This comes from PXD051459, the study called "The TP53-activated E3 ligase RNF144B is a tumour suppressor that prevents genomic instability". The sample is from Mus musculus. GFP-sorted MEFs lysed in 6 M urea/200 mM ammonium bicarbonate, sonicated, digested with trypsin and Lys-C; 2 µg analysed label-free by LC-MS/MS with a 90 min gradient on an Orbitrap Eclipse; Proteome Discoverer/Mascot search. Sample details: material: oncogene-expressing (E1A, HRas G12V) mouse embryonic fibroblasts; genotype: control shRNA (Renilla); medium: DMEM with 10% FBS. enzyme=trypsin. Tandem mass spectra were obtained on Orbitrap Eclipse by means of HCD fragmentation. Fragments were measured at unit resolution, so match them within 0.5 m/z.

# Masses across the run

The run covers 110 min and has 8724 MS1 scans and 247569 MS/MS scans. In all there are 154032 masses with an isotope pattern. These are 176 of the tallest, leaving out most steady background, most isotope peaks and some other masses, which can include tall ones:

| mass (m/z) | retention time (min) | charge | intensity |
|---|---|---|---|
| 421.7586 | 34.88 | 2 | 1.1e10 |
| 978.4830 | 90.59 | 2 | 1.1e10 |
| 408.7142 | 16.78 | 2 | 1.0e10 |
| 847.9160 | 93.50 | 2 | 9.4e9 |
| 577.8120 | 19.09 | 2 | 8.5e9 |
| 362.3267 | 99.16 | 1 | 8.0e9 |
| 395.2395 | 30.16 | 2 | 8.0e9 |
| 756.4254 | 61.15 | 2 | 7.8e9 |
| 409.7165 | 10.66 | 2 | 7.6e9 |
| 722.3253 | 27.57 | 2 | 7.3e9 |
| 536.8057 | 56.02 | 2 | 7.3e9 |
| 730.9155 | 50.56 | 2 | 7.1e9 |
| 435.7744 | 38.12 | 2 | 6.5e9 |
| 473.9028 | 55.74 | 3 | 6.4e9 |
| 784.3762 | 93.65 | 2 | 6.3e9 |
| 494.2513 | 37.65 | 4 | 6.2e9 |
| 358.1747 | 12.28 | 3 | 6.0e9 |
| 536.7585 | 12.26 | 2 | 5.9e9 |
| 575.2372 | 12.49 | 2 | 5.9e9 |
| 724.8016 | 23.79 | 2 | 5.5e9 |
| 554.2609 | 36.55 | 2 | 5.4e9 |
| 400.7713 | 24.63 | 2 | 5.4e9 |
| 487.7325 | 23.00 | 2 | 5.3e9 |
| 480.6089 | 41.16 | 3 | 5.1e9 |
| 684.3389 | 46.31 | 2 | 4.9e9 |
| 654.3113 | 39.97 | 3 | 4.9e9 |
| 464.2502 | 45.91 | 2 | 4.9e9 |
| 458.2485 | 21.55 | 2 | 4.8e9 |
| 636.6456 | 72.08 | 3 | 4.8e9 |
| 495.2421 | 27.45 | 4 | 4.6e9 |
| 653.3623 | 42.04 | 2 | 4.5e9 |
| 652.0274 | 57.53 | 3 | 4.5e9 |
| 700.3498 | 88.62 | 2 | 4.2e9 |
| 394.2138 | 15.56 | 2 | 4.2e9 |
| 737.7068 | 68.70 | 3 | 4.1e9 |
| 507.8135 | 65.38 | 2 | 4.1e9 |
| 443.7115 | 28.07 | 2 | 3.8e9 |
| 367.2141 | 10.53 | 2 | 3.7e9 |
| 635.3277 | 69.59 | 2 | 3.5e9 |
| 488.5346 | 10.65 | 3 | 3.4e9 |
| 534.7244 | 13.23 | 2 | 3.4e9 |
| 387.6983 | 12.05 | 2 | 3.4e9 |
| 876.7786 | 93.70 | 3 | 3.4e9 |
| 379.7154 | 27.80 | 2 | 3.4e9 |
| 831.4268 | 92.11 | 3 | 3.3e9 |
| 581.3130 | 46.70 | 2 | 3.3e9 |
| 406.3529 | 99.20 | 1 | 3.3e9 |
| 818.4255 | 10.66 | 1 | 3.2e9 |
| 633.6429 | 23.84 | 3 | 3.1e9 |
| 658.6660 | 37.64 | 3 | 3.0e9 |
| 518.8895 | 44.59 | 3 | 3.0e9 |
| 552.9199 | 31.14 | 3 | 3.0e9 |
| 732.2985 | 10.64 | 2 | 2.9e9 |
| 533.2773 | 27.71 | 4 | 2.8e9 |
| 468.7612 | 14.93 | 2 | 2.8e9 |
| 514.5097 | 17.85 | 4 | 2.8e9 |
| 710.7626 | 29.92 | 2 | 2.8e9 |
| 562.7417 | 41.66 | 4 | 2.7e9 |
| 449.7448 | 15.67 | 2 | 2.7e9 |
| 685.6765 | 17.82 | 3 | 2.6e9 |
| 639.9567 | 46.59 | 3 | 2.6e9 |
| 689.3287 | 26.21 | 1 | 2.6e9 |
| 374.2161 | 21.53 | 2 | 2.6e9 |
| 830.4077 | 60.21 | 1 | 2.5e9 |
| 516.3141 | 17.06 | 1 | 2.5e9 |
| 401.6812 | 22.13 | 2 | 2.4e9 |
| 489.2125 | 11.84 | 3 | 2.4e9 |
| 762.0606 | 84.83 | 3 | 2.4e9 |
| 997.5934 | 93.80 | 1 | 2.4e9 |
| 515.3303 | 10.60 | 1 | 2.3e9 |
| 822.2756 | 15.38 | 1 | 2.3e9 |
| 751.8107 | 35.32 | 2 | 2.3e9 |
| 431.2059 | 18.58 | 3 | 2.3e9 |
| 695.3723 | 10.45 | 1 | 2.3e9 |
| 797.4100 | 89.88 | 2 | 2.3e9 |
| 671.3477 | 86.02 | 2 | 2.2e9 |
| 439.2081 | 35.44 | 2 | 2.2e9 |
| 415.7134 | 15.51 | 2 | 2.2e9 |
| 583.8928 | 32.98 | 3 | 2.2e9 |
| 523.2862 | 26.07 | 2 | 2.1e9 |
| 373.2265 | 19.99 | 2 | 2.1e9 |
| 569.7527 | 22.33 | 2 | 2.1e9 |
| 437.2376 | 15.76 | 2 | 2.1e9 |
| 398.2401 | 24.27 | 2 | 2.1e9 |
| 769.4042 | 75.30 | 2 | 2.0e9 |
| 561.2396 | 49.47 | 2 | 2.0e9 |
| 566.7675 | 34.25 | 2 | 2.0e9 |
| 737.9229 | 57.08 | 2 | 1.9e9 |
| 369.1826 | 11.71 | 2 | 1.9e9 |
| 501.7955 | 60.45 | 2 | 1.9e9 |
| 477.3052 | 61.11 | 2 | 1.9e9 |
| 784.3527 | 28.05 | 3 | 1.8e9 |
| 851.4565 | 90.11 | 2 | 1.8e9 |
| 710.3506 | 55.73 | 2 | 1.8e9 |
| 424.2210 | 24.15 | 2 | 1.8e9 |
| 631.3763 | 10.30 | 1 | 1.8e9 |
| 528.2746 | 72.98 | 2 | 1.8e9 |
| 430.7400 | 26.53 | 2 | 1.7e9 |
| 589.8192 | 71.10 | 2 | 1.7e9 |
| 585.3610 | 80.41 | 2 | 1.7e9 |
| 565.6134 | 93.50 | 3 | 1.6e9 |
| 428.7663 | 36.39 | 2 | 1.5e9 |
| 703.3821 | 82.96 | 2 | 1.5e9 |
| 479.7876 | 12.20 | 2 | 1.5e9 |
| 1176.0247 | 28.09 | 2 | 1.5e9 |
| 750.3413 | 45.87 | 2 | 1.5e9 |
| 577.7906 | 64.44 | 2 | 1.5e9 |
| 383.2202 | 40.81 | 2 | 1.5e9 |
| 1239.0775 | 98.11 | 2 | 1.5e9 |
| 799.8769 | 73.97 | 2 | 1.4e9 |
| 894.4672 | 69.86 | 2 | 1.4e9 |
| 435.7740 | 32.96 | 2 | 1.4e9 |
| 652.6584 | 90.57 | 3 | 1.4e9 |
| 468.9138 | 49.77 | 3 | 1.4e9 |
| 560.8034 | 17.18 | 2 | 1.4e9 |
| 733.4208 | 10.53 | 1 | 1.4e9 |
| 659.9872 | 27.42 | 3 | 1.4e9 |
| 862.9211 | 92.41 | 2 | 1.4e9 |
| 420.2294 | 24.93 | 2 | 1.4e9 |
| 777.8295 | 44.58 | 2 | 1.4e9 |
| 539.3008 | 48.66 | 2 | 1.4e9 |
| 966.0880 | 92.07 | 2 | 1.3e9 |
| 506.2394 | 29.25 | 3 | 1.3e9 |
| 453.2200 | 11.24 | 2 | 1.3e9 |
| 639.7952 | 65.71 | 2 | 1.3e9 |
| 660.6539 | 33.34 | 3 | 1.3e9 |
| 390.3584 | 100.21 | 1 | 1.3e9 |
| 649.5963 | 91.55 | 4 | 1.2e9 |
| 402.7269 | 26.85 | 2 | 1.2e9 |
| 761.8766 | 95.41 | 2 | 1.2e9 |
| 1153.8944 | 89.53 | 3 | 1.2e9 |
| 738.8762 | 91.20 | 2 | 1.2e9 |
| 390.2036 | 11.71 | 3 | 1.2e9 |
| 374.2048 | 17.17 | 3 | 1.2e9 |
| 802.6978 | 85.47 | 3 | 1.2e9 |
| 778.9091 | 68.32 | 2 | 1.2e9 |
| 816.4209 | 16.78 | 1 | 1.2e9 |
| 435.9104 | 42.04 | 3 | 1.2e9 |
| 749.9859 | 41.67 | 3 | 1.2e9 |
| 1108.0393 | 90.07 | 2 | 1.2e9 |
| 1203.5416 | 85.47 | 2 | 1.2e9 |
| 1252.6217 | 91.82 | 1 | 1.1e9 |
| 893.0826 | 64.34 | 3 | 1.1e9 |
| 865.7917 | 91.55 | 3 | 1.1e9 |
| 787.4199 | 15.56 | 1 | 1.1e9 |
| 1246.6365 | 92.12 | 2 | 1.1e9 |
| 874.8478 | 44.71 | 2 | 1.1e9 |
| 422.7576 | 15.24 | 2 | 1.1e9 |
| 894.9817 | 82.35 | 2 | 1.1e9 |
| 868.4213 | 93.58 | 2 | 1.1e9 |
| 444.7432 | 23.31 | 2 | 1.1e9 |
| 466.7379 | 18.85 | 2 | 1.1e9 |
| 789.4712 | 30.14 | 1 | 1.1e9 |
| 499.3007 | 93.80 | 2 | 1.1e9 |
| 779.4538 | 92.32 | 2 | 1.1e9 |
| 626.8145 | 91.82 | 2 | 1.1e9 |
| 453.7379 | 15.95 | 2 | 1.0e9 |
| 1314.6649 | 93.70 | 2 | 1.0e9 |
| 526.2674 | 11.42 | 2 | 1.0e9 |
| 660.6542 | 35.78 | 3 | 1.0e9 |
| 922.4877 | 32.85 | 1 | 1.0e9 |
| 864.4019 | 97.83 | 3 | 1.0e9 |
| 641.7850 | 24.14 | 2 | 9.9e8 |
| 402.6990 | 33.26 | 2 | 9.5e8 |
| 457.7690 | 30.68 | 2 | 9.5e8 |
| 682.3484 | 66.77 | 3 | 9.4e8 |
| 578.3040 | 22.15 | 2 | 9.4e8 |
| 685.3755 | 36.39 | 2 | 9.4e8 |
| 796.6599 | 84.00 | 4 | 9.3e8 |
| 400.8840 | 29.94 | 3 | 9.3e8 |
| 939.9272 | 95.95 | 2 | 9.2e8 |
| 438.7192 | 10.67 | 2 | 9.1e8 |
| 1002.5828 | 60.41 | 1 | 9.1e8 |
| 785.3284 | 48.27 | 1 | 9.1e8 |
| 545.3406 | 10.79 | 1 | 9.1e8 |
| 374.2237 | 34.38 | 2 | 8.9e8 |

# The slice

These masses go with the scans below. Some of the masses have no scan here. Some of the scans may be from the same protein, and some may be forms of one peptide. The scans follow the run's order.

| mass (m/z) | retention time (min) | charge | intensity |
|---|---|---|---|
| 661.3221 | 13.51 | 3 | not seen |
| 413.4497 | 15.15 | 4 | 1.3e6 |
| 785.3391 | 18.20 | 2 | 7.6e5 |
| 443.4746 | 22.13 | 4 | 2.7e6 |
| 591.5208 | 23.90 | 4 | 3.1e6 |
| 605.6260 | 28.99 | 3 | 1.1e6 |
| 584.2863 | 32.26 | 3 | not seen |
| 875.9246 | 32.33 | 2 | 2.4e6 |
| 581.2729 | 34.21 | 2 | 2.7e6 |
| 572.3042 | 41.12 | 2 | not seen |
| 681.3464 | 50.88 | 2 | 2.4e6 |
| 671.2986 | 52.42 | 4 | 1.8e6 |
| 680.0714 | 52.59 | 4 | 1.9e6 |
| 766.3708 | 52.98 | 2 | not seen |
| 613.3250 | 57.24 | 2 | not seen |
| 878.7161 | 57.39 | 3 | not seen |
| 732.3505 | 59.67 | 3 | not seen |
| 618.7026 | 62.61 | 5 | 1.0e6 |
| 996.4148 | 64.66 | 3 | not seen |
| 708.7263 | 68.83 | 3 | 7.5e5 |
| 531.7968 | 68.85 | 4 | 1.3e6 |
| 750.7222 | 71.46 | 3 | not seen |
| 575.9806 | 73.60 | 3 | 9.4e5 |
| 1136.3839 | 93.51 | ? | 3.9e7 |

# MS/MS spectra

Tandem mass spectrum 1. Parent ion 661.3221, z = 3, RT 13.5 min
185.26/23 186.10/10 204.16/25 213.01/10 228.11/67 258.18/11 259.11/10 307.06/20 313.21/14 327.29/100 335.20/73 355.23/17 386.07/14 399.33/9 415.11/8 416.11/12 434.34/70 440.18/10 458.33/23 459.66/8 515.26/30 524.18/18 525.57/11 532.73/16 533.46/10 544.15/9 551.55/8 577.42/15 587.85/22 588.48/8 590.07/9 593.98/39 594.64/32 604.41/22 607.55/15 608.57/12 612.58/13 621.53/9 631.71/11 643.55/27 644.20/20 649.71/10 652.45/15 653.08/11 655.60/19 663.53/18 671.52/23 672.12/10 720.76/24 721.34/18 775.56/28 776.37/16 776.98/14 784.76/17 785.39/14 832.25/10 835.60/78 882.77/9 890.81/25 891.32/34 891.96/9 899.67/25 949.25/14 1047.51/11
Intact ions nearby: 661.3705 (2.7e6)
Match: ALQTQVQC[+57.0215]QQQHEQQK, 99%
Source protein: Spindle assembly abnormal protein 6 homolog (Sass6, Q80UK7)
Marked peaks: [(335.20, "y5 2+"), (607.55, "y9 2+"), (671.52, "y10 2+"), (720.76, "y11 2+"), (784.76, "y12 2+"), (835.60, "y13 2+"), (899.67, "y14 2+"), (185.26, "b2"), (313.21, "b3"), (515.26, "y4-NH3"), (655.60, "prec-H2O 3+")]

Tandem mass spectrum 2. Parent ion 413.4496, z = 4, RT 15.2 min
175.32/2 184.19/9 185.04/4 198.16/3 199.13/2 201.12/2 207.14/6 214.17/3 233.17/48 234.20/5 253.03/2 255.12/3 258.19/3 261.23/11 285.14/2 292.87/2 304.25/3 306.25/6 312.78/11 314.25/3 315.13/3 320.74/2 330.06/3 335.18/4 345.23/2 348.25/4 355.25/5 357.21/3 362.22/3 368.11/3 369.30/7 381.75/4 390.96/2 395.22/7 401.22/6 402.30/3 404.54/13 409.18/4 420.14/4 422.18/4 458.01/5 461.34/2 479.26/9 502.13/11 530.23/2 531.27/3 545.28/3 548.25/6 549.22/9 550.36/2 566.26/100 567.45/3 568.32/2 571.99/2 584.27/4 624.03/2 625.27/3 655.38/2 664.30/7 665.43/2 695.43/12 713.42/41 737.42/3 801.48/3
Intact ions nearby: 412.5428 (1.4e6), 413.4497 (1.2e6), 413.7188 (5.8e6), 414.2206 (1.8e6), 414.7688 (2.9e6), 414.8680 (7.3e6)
Match: WVDGVDEIQYDVGR, 90%
Source protein: Syntaxin-16 (Stx16, Q8BVI5)
Marked peaks: [(737.42, "y6"), (801.48, "b7"), (258.19, "a2")]

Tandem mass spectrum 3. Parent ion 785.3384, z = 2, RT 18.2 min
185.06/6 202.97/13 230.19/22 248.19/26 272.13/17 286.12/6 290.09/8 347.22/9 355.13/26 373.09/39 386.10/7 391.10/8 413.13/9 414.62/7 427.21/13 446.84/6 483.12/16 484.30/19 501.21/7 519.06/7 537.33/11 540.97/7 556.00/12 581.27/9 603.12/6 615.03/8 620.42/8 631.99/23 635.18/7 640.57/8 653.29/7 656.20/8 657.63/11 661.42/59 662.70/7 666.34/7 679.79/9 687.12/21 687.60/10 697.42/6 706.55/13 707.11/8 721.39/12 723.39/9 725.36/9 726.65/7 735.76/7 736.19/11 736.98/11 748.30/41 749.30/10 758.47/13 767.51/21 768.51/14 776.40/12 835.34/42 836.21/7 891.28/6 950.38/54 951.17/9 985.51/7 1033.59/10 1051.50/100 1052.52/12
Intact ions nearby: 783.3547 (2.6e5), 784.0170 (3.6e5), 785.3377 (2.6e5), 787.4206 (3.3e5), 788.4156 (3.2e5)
Match: DSSTQTDSSPC[+57.0215]GVTK, 99%
Source protein: Sperm-associated antigen 5 (Spag5, Q7TME2)
Marked peaks: [(248.19, "y2"), (347.22, "y3"), (661.42, "y6"), (748.30, "y7"), (835.34, "y8"), (950.38, "y9"), (1051.50, "y10"), (202.97, "b2"), (290.09, "b3"), (391.10, "b4"), (519.06, "b5"), (620.42, "b6"), (230.19, "y2-H2O"), (386.10, "y4-H2O"), (185.06, "b2-H2O"), (272.13, "b3-H2O"), (373.09, "b4-H2O"), (501.21, "b5-H2O"), (603.12, "b6-NH3"), (891.28, "b9-H2O"), (776.40, "prec-H2O 2+"), (749.30, "y7 13C"), (836.21, "y8 13C"), (1052.52, "y10 13C")]

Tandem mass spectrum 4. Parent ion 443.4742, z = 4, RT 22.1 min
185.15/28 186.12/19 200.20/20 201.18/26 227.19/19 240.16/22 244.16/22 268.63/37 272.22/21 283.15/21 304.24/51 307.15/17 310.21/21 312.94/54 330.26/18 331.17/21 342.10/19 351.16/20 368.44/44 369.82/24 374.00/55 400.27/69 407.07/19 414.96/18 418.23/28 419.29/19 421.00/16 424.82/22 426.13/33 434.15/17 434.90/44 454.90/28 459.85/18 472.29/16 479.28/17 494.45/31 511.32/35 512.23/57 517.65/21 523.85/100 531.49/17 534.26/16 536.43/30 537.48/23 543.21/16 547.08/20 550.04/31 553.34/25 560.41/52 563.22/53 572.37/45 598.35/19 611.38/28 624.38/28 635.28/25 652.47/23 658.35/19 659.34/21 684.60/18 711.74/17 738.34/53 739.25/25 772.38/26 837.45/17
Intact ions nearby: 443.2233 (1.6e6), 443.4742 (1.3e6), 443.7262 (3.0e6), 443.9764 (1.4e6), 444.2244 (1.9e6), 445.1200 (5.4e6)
Match: WATHGVPNAVNSHPQR, 99%
Source protein: Glutamine--fructose-6-phosphate aminotransferase [isomerizing] 2 (Gfpt2, Q9Z2Z9)
Marked peaks: [(400.27, "y3"), (624.38, "y5"), (312.94, "y5 2+"), (738.34, "y6"), (837.45, "y7"), (454.90, "y8 2+"), (512.23, "y9 2+"), (560.41, "y10 2+"), (374.00, "y10 3+"), (426.13, "y12 3+"), (553.34, "b5"), (652.47, "b6"), (240.16, "b2-H2O"), (331.17, "a3"), (739.25, "y6 13C")]

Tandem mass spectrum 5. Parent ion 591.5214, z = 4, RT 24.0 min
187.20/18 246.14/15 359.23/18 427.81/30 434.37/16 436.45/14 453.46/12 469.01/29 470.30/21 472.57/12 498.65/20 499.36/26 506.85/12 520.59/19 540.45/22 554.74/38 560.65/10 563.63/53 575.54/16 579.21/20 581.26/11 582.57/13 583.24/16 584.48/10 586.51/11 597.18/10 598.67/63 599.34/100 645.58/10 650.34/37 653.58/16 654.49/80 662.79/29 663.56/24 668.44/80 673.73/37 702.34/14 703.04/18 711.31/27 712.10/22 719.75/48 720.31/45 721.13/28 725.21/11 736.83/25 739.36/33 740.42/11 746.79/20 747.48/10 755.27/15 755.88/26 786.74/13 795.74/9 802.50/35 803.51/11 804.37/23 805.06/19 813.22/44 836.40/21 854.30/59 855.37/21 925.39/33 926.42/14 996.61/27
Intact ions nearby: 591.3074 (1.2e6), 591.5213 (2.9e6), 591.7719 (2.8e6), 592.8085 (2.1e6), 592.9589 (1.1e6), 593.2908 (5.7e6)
Match: EEHGSGAADANQAEGHESNLIAR, 99%
Source protein: Midasin (Mdn1, A2ANY6)
Marked peaks: [(246.14, "y2"), (359.23, "y3"), (586.51, "y5"), (802.50, "y7"), (470.30, "y8 2+"), (996.61, "y9"), (598.67, "y11 2+"), (662.79, "y12 2+"), (719.75, "y13 2+"), (813.22, "y15 2+"), (668.44, "b7"), (739.36, "b8"), (854.30, "b9"), (427.81, "b9 2+"), (925.39, "b10"), (650.34, "b7-H2O"), (836.40, "b9-H2O"), (740.42, "b8 13C"), (803.51, "y7 13C"), (855.37, "b9 13C"), (926.42, "b10 13C")]

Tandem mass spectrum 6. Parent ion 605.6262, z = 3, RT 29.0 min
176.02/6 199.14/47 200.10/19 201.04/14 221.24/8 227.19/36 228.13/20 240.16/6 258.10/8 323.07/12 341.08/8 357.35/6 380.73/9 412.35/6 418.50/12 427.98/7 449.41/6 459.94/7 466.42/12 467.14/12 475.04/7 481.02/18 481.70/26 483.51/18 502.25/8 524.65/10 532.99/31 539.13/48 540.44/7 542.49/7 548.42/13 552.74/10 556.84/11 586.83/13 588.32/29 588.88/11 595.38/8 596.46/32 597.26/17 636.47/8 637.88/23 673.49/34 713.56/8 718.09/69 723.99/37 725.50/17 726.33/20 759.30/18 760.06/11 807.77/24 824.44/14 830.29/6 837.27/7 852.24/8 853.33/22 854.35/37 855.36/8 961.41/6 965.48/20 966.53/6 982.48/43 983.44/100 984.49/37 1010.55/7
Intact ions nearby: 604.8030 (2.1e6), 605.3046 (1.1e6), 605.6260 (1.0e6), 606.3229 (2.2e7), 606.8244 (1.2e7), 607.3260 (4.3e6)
Match: EAPATAVAGDGDN[+0.9840]GSGLRR, 70%
Source protein: NAD-dependent protein deacetylase sirtuin-1 (Sirt1, Q923E4), if the peptide is right
Marked peaks: [(380.73, "y7 2+"), (467.14, "y9 2+"), (524.65, "y10 2+"), (552.74, "y11 2+"), (637.88, "y13 2+"), (673.49, "y14 2+"), (449.41, "y14 3+"), (723.99, "y15 2+"), (759.30, "y16 2+"), (807.77, "y17 2+"), (539.13, "y17 3+"), (588.32, "y5 or y12 2+")]

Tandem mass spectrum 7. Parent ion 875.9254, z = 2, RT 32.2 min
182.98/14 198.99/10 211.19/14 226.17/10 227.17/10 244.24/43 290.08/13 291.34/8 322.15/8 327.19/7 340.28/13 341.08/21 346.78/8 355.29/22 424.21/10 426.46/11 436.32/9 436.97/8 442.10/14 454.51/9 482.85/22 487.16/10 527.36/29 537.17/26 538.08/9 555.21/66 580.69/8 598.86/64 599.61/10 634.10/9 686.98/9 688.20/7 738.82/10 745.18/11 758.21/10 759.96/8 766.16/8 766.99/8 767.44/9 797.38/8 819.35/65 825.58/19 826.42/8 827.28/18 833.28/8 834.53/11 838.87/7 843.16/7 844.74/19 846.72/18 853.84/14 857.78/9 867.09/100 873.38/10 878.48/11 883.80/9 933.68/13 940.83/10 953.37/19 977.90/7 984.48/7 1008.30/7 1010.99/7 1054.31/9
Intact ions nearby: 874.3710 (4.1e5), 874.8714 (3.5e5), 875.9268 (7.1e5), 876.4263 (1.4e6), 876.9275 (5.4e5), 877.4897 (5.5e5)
Match: LPENTPPC[+57.0215]QQVDQPK, 99%
Source protein: mRNA cap guanine-N(7) methyltransferase (Rnmt, Q9D0L8)
Marked peaks: [(244.24, "y2"), (487.16, "y4"), (598.86, "y10 2+"), (819.35, "y14 2+"), (211.19, "b2"), (340.28, "b3"), (555.21, "b5"), (226.17, "y2-H2O"), (227.17, "y2-NH3"), (355.29, "y3-NH3"), (984.48, "y8-H2O"), (322.15, "b3-H2O"), (436.32, "b4-H2O"), (537.17, "b5-H2O"), (527.36, "a5"), (867.09, "prec-H2O 2+"), (538.08, "b5-H2O 13C")]

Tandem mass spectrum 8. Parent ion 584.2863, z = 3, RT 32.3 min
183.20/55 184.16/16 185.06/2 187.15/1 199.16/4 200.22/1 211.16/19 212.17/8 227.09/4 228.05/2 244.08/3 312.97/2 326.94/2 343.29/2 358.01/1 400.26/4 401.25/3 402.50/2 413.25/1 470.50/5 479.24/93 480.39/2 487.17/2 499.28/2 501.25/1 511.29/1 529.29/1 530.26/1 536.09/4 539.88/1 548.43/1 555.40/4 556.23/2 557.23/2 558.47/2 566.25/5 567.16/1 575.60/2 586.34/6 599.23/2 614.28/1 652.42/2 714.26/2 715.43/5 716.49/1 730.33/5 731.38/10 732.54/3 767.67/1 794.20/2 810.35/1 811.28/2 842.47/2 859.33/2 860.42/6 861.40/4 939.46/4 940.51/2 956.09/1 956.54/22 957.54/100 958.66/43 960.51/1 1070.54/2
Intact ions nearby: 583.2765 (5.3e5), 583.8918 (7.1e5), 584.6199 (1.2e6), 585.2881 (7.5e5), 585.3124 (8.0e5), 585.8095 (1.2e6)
Match: LPENTPPC[+57.0215]QQVDQPK, 99%
Source protein: mRNA cap guanine-N(7) methyltransferase (Rnmt, Q9D0L8)
Marked peaks: [(586.34, "y5"), (714.26, "y6"), (211.16, "b2"), (555.40, "b5"), (652.42, "b6"), (227.09, "y2-NH3"), (731.38, "b7-H2O"), (183.20, "a2"), (556.23, "b5 13C"), (732.54, "b7-H2O 13C")]

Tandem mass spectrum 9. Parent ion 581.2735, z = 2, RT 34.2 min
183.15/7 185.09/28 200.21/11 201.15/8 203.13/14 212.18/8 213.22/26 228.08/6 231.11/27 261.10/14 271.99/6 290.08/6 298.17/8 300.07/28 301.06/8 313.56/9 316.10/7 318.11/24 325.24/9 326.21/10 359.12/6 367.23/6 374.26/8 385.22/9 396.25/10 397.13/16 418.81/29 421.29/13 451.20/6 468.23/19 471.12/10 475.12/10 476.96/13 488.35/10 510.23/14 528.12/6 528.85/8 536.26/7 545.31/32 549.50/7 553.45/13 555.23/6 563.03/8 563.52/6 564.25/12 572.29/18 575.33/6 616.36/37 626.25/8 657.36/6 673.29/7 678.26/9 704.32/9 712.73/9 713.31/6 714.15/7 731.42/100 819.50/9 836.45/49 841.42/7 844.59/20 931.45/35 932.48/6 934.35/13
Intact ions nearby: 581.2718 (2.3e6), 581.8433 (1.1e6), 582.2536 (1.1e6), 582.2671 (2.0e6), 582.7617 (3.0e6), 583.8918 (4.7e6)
Match: DDSLDAGNLNK, 99%
Source protein: Midasin (Mdn1, A2ANY6)
Marked peaks: [(261.10, "y2"), (374.26, "y3"), (488.35, "y4"), (545.31, "y5"), (616.36, "y6"), (731.42, "y7"), (844.59, "y8"), (931.45, "y9"), (231.11, "b2"), (318.11, "b3"), (713.31, "y7-H2O"), (300.07, "b3-H2O"), (528.12, "b5-H2O"), (203.13, "a2"), (290.08, "a3"), (572.29, "prec-H2O 2+"), (932.48, "y9 13C")]

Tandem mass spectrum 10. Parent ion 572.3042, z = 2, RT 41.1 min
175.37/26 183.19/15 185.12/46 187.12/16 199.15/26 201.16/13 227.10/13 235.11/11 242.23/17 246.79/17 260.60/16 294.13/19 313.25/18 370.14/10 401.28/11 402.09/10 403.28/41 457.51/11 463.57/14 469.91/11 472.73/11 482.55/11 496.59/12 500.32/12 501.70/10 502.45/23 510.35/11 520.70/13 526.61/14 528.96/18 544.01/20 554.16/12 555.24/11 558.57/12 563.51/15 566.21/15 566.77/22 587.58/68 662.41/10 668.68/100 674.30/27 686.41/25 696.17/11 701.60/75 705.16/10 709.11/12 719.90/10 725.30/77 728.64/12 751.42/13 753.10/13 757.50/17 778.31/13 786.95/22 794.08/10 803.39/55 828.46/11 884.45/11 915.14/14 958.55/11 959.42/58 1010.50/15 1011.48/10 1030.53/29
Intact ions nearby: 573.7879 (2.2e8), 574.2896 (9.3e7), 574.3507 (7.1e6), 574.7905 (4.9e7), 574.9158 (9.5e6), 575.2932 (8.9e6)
Match: LAGVEEELQR, 99%
Source protein: Spindle assembly abnormal protein 6 homolog (Sass6, Q80UK7)
Marked peaks: [(674.30, "y5"), (803.39, "y6"), (959.42, "y8"), (1030.53, "y9"), (185.12, "b2"), (242.23, "b3"), (884.45, "y7-H2O"), (313.25, "a4"), (563.51, "prec-H2O 2+")]

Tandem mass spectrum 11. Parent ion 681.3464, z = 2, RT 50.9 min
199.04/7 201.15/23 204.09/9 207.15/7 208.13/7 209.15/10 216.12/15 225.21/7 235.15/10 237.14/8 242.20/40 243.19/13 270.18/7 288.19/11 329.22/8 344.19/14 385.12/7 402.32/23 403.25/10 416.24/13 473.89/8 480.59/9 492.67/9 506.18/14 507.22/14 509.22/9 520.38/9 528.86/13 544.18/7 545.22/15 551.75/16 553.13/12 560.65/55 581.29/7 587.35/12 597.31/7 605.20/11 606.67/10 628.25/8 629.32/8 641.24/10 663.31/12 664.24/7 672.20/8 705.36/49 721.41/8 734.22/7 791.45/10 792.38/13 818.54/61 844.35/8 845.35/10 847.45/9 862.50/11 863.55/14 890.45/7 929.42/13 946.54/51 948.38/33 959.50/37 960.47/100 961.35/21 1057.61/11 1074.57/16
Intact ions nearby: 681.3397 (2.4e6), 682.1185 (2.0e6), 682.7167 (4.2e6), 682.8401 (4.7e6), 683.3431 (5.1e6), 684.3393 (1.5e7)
Match: SLSQQLC[+57.0215]EQLR, 99%
Source protein: Midasin (Mdn1, A2ANY6)
Marked peaks: [(545.22, "y4"), (705.36, "y5"), (818.54, "y6"), (946.54, "y7"), (473.89, "y7 2+"), (1074.57, "y8"), (581.29, "y9 2+"), (201.15, "b2"), (544.18, "b5"), (929.42, "b8-NH3"), (288.19, "b3 or y2"), (416.24, "b4 or y3")]

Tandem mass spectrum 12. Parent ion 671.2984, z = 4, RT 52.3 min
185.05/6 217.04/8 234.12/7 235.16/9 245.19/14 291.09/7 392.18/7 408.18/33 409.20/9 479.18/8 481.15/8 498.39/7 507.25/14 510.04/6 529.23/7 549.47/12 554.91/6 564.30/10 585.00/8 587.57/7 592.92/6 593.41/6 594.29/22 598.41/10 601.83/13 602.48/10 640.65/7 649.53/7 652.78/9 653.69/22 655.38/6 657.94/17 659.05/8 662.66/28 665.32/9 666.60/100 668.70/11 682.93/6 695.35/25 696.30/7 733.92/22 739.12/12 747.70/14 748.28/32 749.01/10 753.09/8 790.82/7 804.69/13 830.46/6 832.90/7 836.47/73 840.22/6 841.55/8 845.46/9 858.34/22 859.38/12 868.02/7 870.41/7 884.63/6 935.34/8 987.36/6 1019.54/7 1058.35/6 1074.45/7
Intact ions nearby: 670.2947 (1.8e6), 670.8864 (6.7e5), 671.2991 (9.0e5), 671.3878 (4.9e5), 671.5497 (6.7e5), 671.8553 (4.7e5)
Match: INNHEHTDIQEYIGC[+57.0215]YTSDTSGK, 99%
Source protein: Midasin (Mdn1, A2ANY6)
Marked peaks: [(291.09, "y3"), (392.18, "y4"), (507.25, "y5"), (594.29, "y6"), (695.35, "y7"), (858.34, "y8"), (479.18, "b4"), (1074.45, "b9"), (601.83, "b10 2+"), (666.60, "b11 2+"), (748.28, "b12 2+"), (832.90, "b14 2+"), (739.12, "b12-H2O 2+"), (804.69, "b13 2+ or y14 2+"), (696.30, "y7 13C"), (859.38, "y8 13C")]

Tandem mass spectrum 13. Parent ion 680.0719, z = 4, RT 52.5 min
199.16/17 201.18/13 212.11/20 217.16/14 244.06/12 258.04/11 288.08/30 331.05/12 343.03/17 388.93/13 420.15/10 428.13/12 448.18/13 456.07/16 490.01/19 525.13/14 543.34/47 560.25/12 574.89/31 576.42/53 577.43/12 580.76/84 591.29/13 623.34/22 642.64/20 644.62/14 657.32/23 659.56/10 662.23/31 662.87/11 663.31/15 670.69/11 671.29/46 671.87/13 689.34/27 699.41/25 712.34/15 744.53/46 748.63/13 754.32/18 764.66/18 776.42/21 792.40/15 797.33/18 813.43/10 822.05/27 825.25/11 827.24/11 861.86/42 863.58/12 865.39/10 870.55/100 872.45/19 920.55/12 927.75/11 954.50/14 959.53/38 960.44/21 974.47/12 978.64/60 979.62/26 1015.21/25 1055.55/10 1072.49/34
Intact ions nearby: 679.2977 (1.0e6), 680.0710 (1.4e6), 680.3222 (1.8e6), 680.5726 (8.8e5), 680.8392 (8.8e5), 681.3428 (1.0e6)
Match: KPGPPVLSSDPNMLSNEEAGHHFEQ, 99%
Source protein: Nuclear pore complex protein Nup155 (Nup155, Q99P88)
Marked peaks: [(560.25, "y4"), (754.32, "y6"), (825.25, "y7"), (954.50, "y8"), (699.41, "y12 2+"), (822.05, "y14 2+"), (870.55, "y15 2+"), (580.76, "y15 3+"), (1015.21, "y18 2+"), (576.42, "b6"), (689.34, "b7"), (776.42, "b8"), (388.93, "b8 2+"), (863.58, "b9"), (978.64, "b10"), (490.01, "b10 2+"), (258.04, "y2-H2O"), (577.43, "b6 13C"), (979.62, "b10 13C")]

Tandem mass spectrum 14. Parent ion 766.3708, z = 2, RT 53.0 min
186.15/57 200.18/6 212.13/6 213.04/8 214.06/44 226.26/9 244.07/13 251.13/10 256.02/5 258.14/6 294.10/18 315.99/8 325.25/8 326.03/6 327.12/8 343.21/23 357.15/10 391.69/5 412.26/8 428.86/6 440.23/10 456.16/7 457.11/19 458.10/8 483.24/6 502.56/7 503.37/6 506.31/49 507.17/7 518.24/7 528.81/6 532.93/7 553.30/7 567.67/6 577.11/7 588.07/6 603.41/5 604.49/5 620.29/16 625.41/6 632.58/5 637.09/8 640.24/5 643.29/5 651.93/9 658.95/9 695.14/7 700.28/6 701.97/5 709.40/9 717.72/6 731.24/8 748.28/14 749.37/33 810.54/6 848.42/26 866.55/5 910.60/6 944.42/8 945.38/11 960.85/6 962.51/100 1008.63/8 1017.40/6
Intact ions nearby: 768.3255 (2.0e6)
Match: NVENINVENPDFK, 99%
Source protein: NAD-dependent protein deacetylase sirtuin-1 (Sirt1, Q923E4)
Marked peaks: [(294.10, "y2"), (506.31, "y4"), (620.29, "y5"), (749.37, "y6"), (848.42, "y7"), (962.51, "y8"), (709.40, "y12 2+"), (214.06, "b2"), (343.21, "b3"), (457.11, "b4"), (731.24, "y6-H2O"), (944.42, "y8-H2O"), (945.38, "y8-NH3"), (325.25, "b3-H2O"), (440.23, "b4-NH3"), (553.30, "b5-NH3"), (186.15, "a2"), (507.17, "y4 13C")]

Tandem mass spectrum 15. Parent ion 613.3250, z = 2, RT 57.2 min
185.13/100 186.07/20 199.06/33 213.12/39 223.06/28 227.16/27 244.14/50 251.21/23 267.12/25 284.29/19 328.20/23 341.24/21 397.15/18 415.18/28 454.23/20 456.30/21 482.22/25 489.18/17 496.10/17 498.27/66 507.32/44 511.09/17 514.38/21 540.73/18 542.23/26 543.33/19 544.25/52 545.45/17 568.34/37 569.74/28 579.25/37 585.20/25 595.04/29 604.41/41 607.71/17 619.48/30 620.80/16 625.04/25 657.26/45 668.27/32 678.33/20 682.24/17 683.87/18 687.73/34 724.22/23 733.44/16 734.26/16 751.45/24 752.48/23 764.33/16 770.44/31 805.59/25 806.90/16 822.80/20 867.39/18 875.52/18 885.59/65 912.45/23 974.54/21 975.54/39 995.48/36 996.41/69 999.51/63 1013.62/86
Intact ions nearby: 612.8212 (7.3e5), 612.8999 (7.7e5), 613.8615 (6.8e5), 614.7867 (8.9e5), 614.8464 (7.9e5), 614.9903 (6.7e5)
Match: LVQDLLESHTA, 99%
Source protein: Midasin (Mdn1, A2ANY6)
Marked peaks: [(328.20, "y3"), (415.18, "y4"), (544.25, "y5"), (657.26, "y6"), (770.44, "y7"), (885.59, "y8"), (1013.62, "y9"), (507.32, "y9 2+"), (213.12, "b2"), (341.24, "b3"), (456.30, "b4"), (397.15, "y4-H2O"), (185.13, "a2"), (604.41, "prec-H2O 2+"), (545.45, "y5 13C")]

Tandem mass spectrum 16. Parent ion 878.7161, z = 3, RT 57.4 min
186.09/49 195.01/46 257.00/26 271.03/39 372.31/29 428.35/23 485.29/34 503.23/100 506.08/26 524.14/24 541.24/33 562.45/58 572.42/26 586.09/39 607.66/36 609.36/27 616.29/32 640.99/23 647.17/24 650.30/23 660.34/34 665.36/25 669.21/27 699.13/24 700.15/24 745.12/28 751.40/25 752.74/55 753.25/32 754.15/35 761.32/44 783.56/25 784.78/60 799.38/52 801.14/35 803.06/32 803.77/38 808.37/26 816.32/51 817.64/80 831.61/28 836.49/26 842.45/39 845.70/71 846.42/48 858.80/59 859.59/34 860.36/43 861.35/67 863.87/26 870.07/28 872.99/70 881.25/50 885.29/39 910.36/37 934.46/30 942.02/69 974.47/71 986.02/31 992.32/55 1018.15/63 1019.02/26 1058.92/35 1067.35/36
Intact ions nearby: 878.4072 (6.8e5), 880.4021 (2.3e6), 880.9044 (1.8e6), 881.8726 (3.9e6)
Match: GGALEGDSEESVSSN[+0.9840]GGHFAELPC[+57.0215]AR, 95%
Source protein: HSPB1-associated protein 1 (Hspbap1, Q8BK58)
Marked peaks: [(503.23, "y4"), (616.29, "y5"), (745.12, "y6"), (665.36, "y12 2+"), (752.74, "y14 2+"), (845.70, "y16 2+"), (974.47, "y18 2+"), (650.30, "y18 3+"), (1018.15, "y19 2+"), (186.09, "b3"), (428.35, "b5"), (669.21, "b8-H2O"), (485.29, "b6 or y4-H2O"), (816.32, "y7 or b9"), (836.49, "b18 2+ or y16-H2O 2+"), (910.36, "y17 2+ or b19 2+"), (872.99, "prec-H2O 3+")]

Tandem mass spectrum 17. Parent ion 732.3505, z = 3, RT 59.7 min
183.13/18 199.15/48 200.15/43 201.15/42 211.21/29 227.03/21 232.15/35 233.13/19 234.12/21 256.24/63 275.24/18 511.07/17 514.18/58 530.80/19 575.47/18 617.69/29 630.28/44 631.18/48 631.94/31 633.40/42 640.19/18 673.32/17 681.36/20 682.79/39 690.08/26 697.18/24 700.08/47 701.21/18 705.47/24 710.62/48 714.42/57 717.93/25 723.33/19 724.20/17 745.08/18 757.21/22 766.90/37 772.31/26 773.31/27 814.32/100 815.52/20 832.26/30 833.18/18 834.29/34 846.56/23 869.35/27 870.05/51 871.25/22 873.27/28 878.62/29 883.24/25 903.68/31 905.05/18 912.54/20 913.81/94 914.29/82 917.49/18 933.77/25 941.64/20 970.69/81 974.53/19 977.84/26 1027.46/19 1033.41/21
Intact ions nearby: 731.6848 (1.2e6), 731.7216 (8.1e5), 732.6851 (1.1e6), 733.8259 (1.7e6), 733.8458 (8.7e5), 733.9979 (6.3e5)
Match: AALLAQYADVTDEEDEADKK, 99%
Source protein: Coiled-coil domain-containing protein 43 (Ccdc43, Q9CR29)
Marked peaks: [(275.24, "y2"), (705.47, "y6"), (834.29, "y7"), (640.19, "y11 2+"), (697.18, "y12 2+"), (814.32, "y14 2+"), (878.62, "y15 2+"), (913.81, "y16 2+"), (970.69, "y17 2+"), (1027.46, "y18 2+"), (256.24, "b3"), (917.49, "b9"), (681.36, "b13 2+"), (903.68, "b17 2+")]

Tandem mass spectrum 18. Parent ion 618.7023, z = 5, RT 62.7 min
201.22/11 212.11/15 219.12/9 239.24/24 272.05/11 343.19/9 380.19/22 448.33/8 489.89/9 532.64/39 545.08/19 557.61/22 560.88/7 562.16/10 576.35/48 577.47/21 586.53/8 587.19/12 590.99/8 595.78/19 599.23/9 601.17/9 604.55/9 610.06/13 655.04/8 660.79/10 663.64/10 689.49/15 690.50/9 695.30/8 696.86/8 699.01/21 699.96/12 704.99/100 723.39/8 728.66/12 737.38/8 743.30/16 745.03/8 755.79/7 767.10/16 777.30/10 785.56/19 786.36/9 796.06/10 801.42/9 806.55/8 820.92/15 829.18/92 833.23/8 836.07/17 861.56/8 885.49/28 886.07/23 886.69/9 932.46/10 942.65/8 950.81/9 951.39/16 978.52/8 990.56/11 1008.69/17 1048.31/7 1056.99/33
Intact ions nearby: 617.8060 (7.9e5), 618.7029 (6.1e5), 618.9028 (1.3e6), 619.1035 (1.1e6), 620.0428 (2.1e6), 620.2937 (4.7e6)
Against scan 13, the neutral mass is about 372.22 Da heavier. Recurring here: that scan's b6, b7, b10 and b10 2+. Moved by the same mass, divided by the ion's charge: that scan's y4 to 932.46 (y7 here), y12 2+ to 885.49 (y15 2+ here), y15 3+ to 704.99 (y18 3+ here).
Match: KPGPPVLSSDPNMLSNEEAGHHFEQMLK, 99%
Source protein: Nuclear pore complex protein Nup155 (Nup155, Q99P88)
Marked peaks: [(932.46, "y7"), (785.56, "y13 2+"), (829.18, "y14 2+"), (885.49, "y15 2+"), (951.39, "y16 2+"), (704.99, "y18 3+"), (743.30, "y19 3+"), (380.19, "b4"), (239.24, "b5 2+"), (576.35, "b6"), (689.49, "b7"), (978.52, "b10"), (489.89, "b10 2+"), (660.79, "b13 2+"), (577.47, "b6 13C")]

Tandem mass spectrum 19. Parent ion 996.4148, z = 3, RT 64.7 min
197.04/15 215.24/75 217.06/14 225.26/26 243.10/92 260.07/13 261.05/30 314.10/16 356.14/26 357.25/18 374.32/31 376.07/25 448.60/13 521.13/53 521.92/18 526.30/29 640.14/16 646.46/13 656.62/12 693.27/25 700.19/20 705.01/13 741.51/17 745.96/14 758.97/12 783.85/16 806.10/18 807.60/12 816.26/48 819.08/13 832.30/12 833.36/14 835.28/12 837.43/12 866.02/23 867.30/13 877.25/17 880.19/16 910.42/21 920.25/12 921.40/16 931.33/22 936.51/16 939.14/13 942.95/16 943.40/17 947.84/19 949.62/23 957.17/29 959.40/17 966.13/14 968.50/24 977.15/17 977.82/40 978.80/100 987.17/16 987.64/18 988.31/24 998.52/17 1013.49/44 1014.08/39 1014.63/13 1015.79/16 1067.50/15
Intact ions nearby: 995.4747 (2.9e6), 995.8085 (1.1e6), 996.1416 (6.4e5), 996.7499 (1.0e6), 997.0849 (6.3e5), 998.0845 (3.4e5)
Match: ELMEDSAGEGATQFHDYEGGGIGDGEGMK, 90%
Source protein: Midasin (Mdn1, A2ANY6)
Marked peaks: [(521.13, "y5"), (693.27, "y7"), (920.25, "y10"), (949.62, "y18 2+"), (1013.49, "y20 2+"), (243.10, "b2"), (374.32, "b3"), (833.36, "b8"), (959.40, "y11-H2O"), (356.14, "b3-H2O"), (215.24, "a2"), (261.05, "y5 2+ or y2-NH3")]

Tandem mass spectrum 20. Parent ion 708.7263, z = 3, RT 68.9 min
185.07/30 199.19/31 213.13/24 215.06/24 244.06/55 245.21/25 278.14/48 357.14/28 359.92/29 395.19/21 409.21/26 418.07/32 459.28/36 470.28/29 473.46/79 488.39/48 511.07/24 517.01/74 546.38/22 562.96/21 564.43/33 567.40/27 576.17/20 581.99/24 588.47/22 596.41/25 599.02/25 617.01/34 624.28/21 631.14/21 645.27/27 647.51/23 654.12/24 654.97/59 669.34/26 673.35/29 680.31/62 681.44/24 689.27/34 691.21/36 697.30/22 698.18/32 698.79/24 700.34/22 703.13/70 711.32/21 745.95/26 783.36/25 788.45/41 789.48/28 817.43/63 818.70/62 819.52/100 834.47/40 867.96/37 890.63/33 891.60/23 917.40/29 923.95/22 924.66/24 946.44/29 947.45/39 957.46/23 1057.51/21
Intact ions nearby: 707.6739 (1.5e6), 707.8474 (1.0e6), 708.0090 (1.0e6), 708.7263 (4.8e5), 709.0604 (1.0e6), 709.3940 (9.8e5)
Match: RPLSLLHQSFQSLEPIMK, 99%
Source protein: Midasin (Mdn1, A2ANY6)
Marked peaks: [(278.14, "y2"), (488.39, "y4"), (567.40, "b5"), (680.31, "b6"), (517.01, "b9 2+"), (698.18, "b12 2+"), (818.70, "b14 2+"), (867.96, "b15 2+"), (923.95, "b16 2+"), (470.28, "y4-H2O"), (409.21, "b7 2+ or y7 2+"), (473.46, "b8 2+ or y8 2+"), (645.27, "b11-H2O 2+ or y11-H2O 2+"), (817.43, "y7 or b7"), (681.44, "b6 13C")]

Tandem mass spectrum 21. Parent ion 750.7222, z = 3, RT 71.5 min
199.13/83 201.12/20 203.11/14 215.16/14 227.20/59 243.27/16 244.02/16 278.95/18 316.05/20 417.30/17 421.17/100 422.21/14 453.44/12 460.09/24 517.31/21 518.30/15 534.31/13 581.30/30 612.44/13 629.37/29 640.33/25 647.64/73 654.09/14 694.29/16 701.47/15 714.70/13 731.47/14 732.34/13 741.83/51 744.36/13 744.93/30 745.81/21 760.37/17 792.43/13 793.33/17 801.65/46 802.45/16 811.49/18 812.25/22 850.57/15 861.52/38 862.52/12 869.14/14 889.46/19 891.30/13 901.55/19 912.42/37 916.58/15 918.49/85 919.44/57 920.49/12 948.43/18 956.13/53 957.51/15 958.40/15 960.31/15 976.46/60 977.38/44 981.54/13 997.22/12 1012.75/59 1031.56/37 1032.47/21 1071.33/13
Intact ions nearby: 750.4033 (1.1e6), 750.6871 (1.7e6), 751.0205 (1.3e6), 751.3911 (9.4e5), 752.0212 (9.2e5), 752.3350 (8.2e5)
Match: LIISSDYAYGATGHPGIIPPHA, 99%
Source protein: Peptidyl-prolyl cis-trans isomerase FKBP1A (Fkbp1a, P26883)
Marked peaks: [(421.17, "y4"), (534.31, "y5"), (647.64, "y6"), (801.65, "y8"), (694.29, "y14 2+"), (811.49, "y16 2+"), (869.14, "y17 2+"), (912.42, "y18 2+"), (956.13, "y19 2+"), (629.37, "b6"), (792.43, "b7"), (199.13, "a2"), (227.20, "y2 or b2"), (1012.75, "y20 2+ or b20 2+"), (744.93, "prec-H2O 3+"), (422.21, "y4 13C")]

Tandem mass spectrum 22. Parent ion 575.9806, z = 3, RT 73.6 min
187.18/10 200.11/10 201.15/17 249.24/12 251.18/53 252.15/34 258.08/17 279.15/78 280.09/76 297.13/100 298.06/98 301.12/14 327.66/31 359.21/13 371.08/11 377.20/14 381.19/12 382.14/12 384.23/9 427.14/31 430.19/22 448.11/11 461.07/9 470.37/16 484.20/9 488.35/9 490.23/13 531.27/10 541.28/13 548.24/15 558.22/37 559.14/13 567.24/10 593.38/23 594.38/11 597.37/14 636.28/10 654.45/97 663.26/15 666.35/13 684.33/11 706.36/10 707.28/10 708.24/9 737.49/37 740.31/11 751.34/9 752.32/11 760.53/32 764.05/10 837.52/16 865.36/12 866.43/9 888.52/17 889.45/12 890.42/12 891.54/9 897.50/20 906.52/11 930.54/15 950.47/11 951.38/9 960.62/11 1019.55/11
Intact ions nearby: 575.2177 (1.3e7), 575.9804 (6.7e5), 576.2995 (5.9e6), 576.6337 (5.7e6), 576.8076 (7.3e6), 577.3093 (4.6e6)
Match: not identified

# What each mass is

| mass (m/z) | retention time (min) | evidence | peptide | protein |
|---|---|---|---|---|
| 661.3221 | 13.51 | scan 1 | ALQTQVQC[+57.0215]QQQHEQQK | Sass6 |
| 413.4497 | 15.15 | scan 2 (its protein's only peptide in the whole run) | WVDGVDEIQYDVGR | Stx16 (rests on one peptide) |
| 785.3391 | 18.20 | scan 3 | DSSTQTDSSPC[+57.0215]GVTK | Spag5 |
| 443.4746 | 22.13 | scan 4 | WATHGVPNAVNSHPQR | Gfpt2 |
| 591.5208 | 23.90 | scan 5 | EEHGSGAADANQAEGHESNLIAR | Mdn1 |
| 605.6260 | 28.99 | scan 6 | EAPATAVAGDGDN[+0.9840]GSGLRR (uncertain) | Sirt1, if the peptide is right |
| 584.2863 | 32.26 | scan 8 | LPENTPPC[+57.0215]QQVDQPK | Rnmt |
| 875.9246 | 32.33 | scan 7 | LPENTPPC[+57.0215]QQVDQPK | Rnmt |
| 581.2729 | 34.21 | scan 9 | DDSLDAGNLNK | Mdn1 |
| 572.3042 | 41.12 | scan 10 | LAGVEEELQR | Sass6 |
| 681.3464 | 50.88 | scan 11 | SLSQQLC[+57.0215]EQLR | Mdn1 |
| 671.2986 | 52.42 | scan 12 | INNHEHTDIQEYIGC[+57.0215]YTSDTSGK | Mdn1 |
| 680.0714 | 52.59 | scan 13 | KPGPPVLSSDPNMLSNEEAGHHFEQ | Nup155 |
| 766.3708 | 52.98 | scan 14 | NVENINVENPDFK | Sirt1 |
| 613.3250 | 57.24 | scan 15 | LVQDLLESHTA | Mdn1 |
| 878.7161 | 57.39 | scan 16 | GGALEGDSEESVSSN[+0.9840]GGHFAELPC[+57.0215]AR | Hspbap1 |
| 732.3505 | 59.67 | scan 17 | AALLAQYADVTDEEDEADKK | Ccdc43 |
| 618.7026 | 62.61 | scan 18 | KPGPPVLSSDPNMLSNEEAGHHFEQMLK | Nup155 |
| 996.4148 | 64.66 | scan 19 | ELMEDSAGEGATQFHDYEGGGIGDGEGMK | Mdn1 |
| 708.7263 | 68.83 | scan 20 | RPLSLLHQSFQSLEPIMK | Mdn1 |
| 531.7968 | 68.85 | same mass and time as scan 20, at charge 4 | RPLSLLHQSFQSLEPIMK | Mdn1 |
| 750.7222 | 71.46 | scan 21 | LIISSDYAYGATGHPGIIPPHA | Fkbp1a |
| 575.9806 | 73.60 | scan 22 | unknown | - |
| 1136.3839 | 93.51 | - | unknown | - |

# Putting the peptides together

- Scans 1 and 10: 2 peptides of Spindle assembly abnormal protein 6 homolog (Sass6, Q80UK7). These scans cover residues 221-236 and 282-291 of its 654 residues.
- Scans 5, 9, 11, 12, 15, 19 and 20: 7 peptides of Midasin (Mdn1, A2ANY6). These scans cover residues 1104-1126, 2032-2049, 2402-2412, 4655-4683, 4806-4816, 5058-5080 and 5315-5325 of its 5589 residues.
- Scans 13 and 18: 2 peptides of Nuclear pore complex protein Nup155 (Nup155, Q99P88). These scans cover residues 998-1025 of its 1391 residues.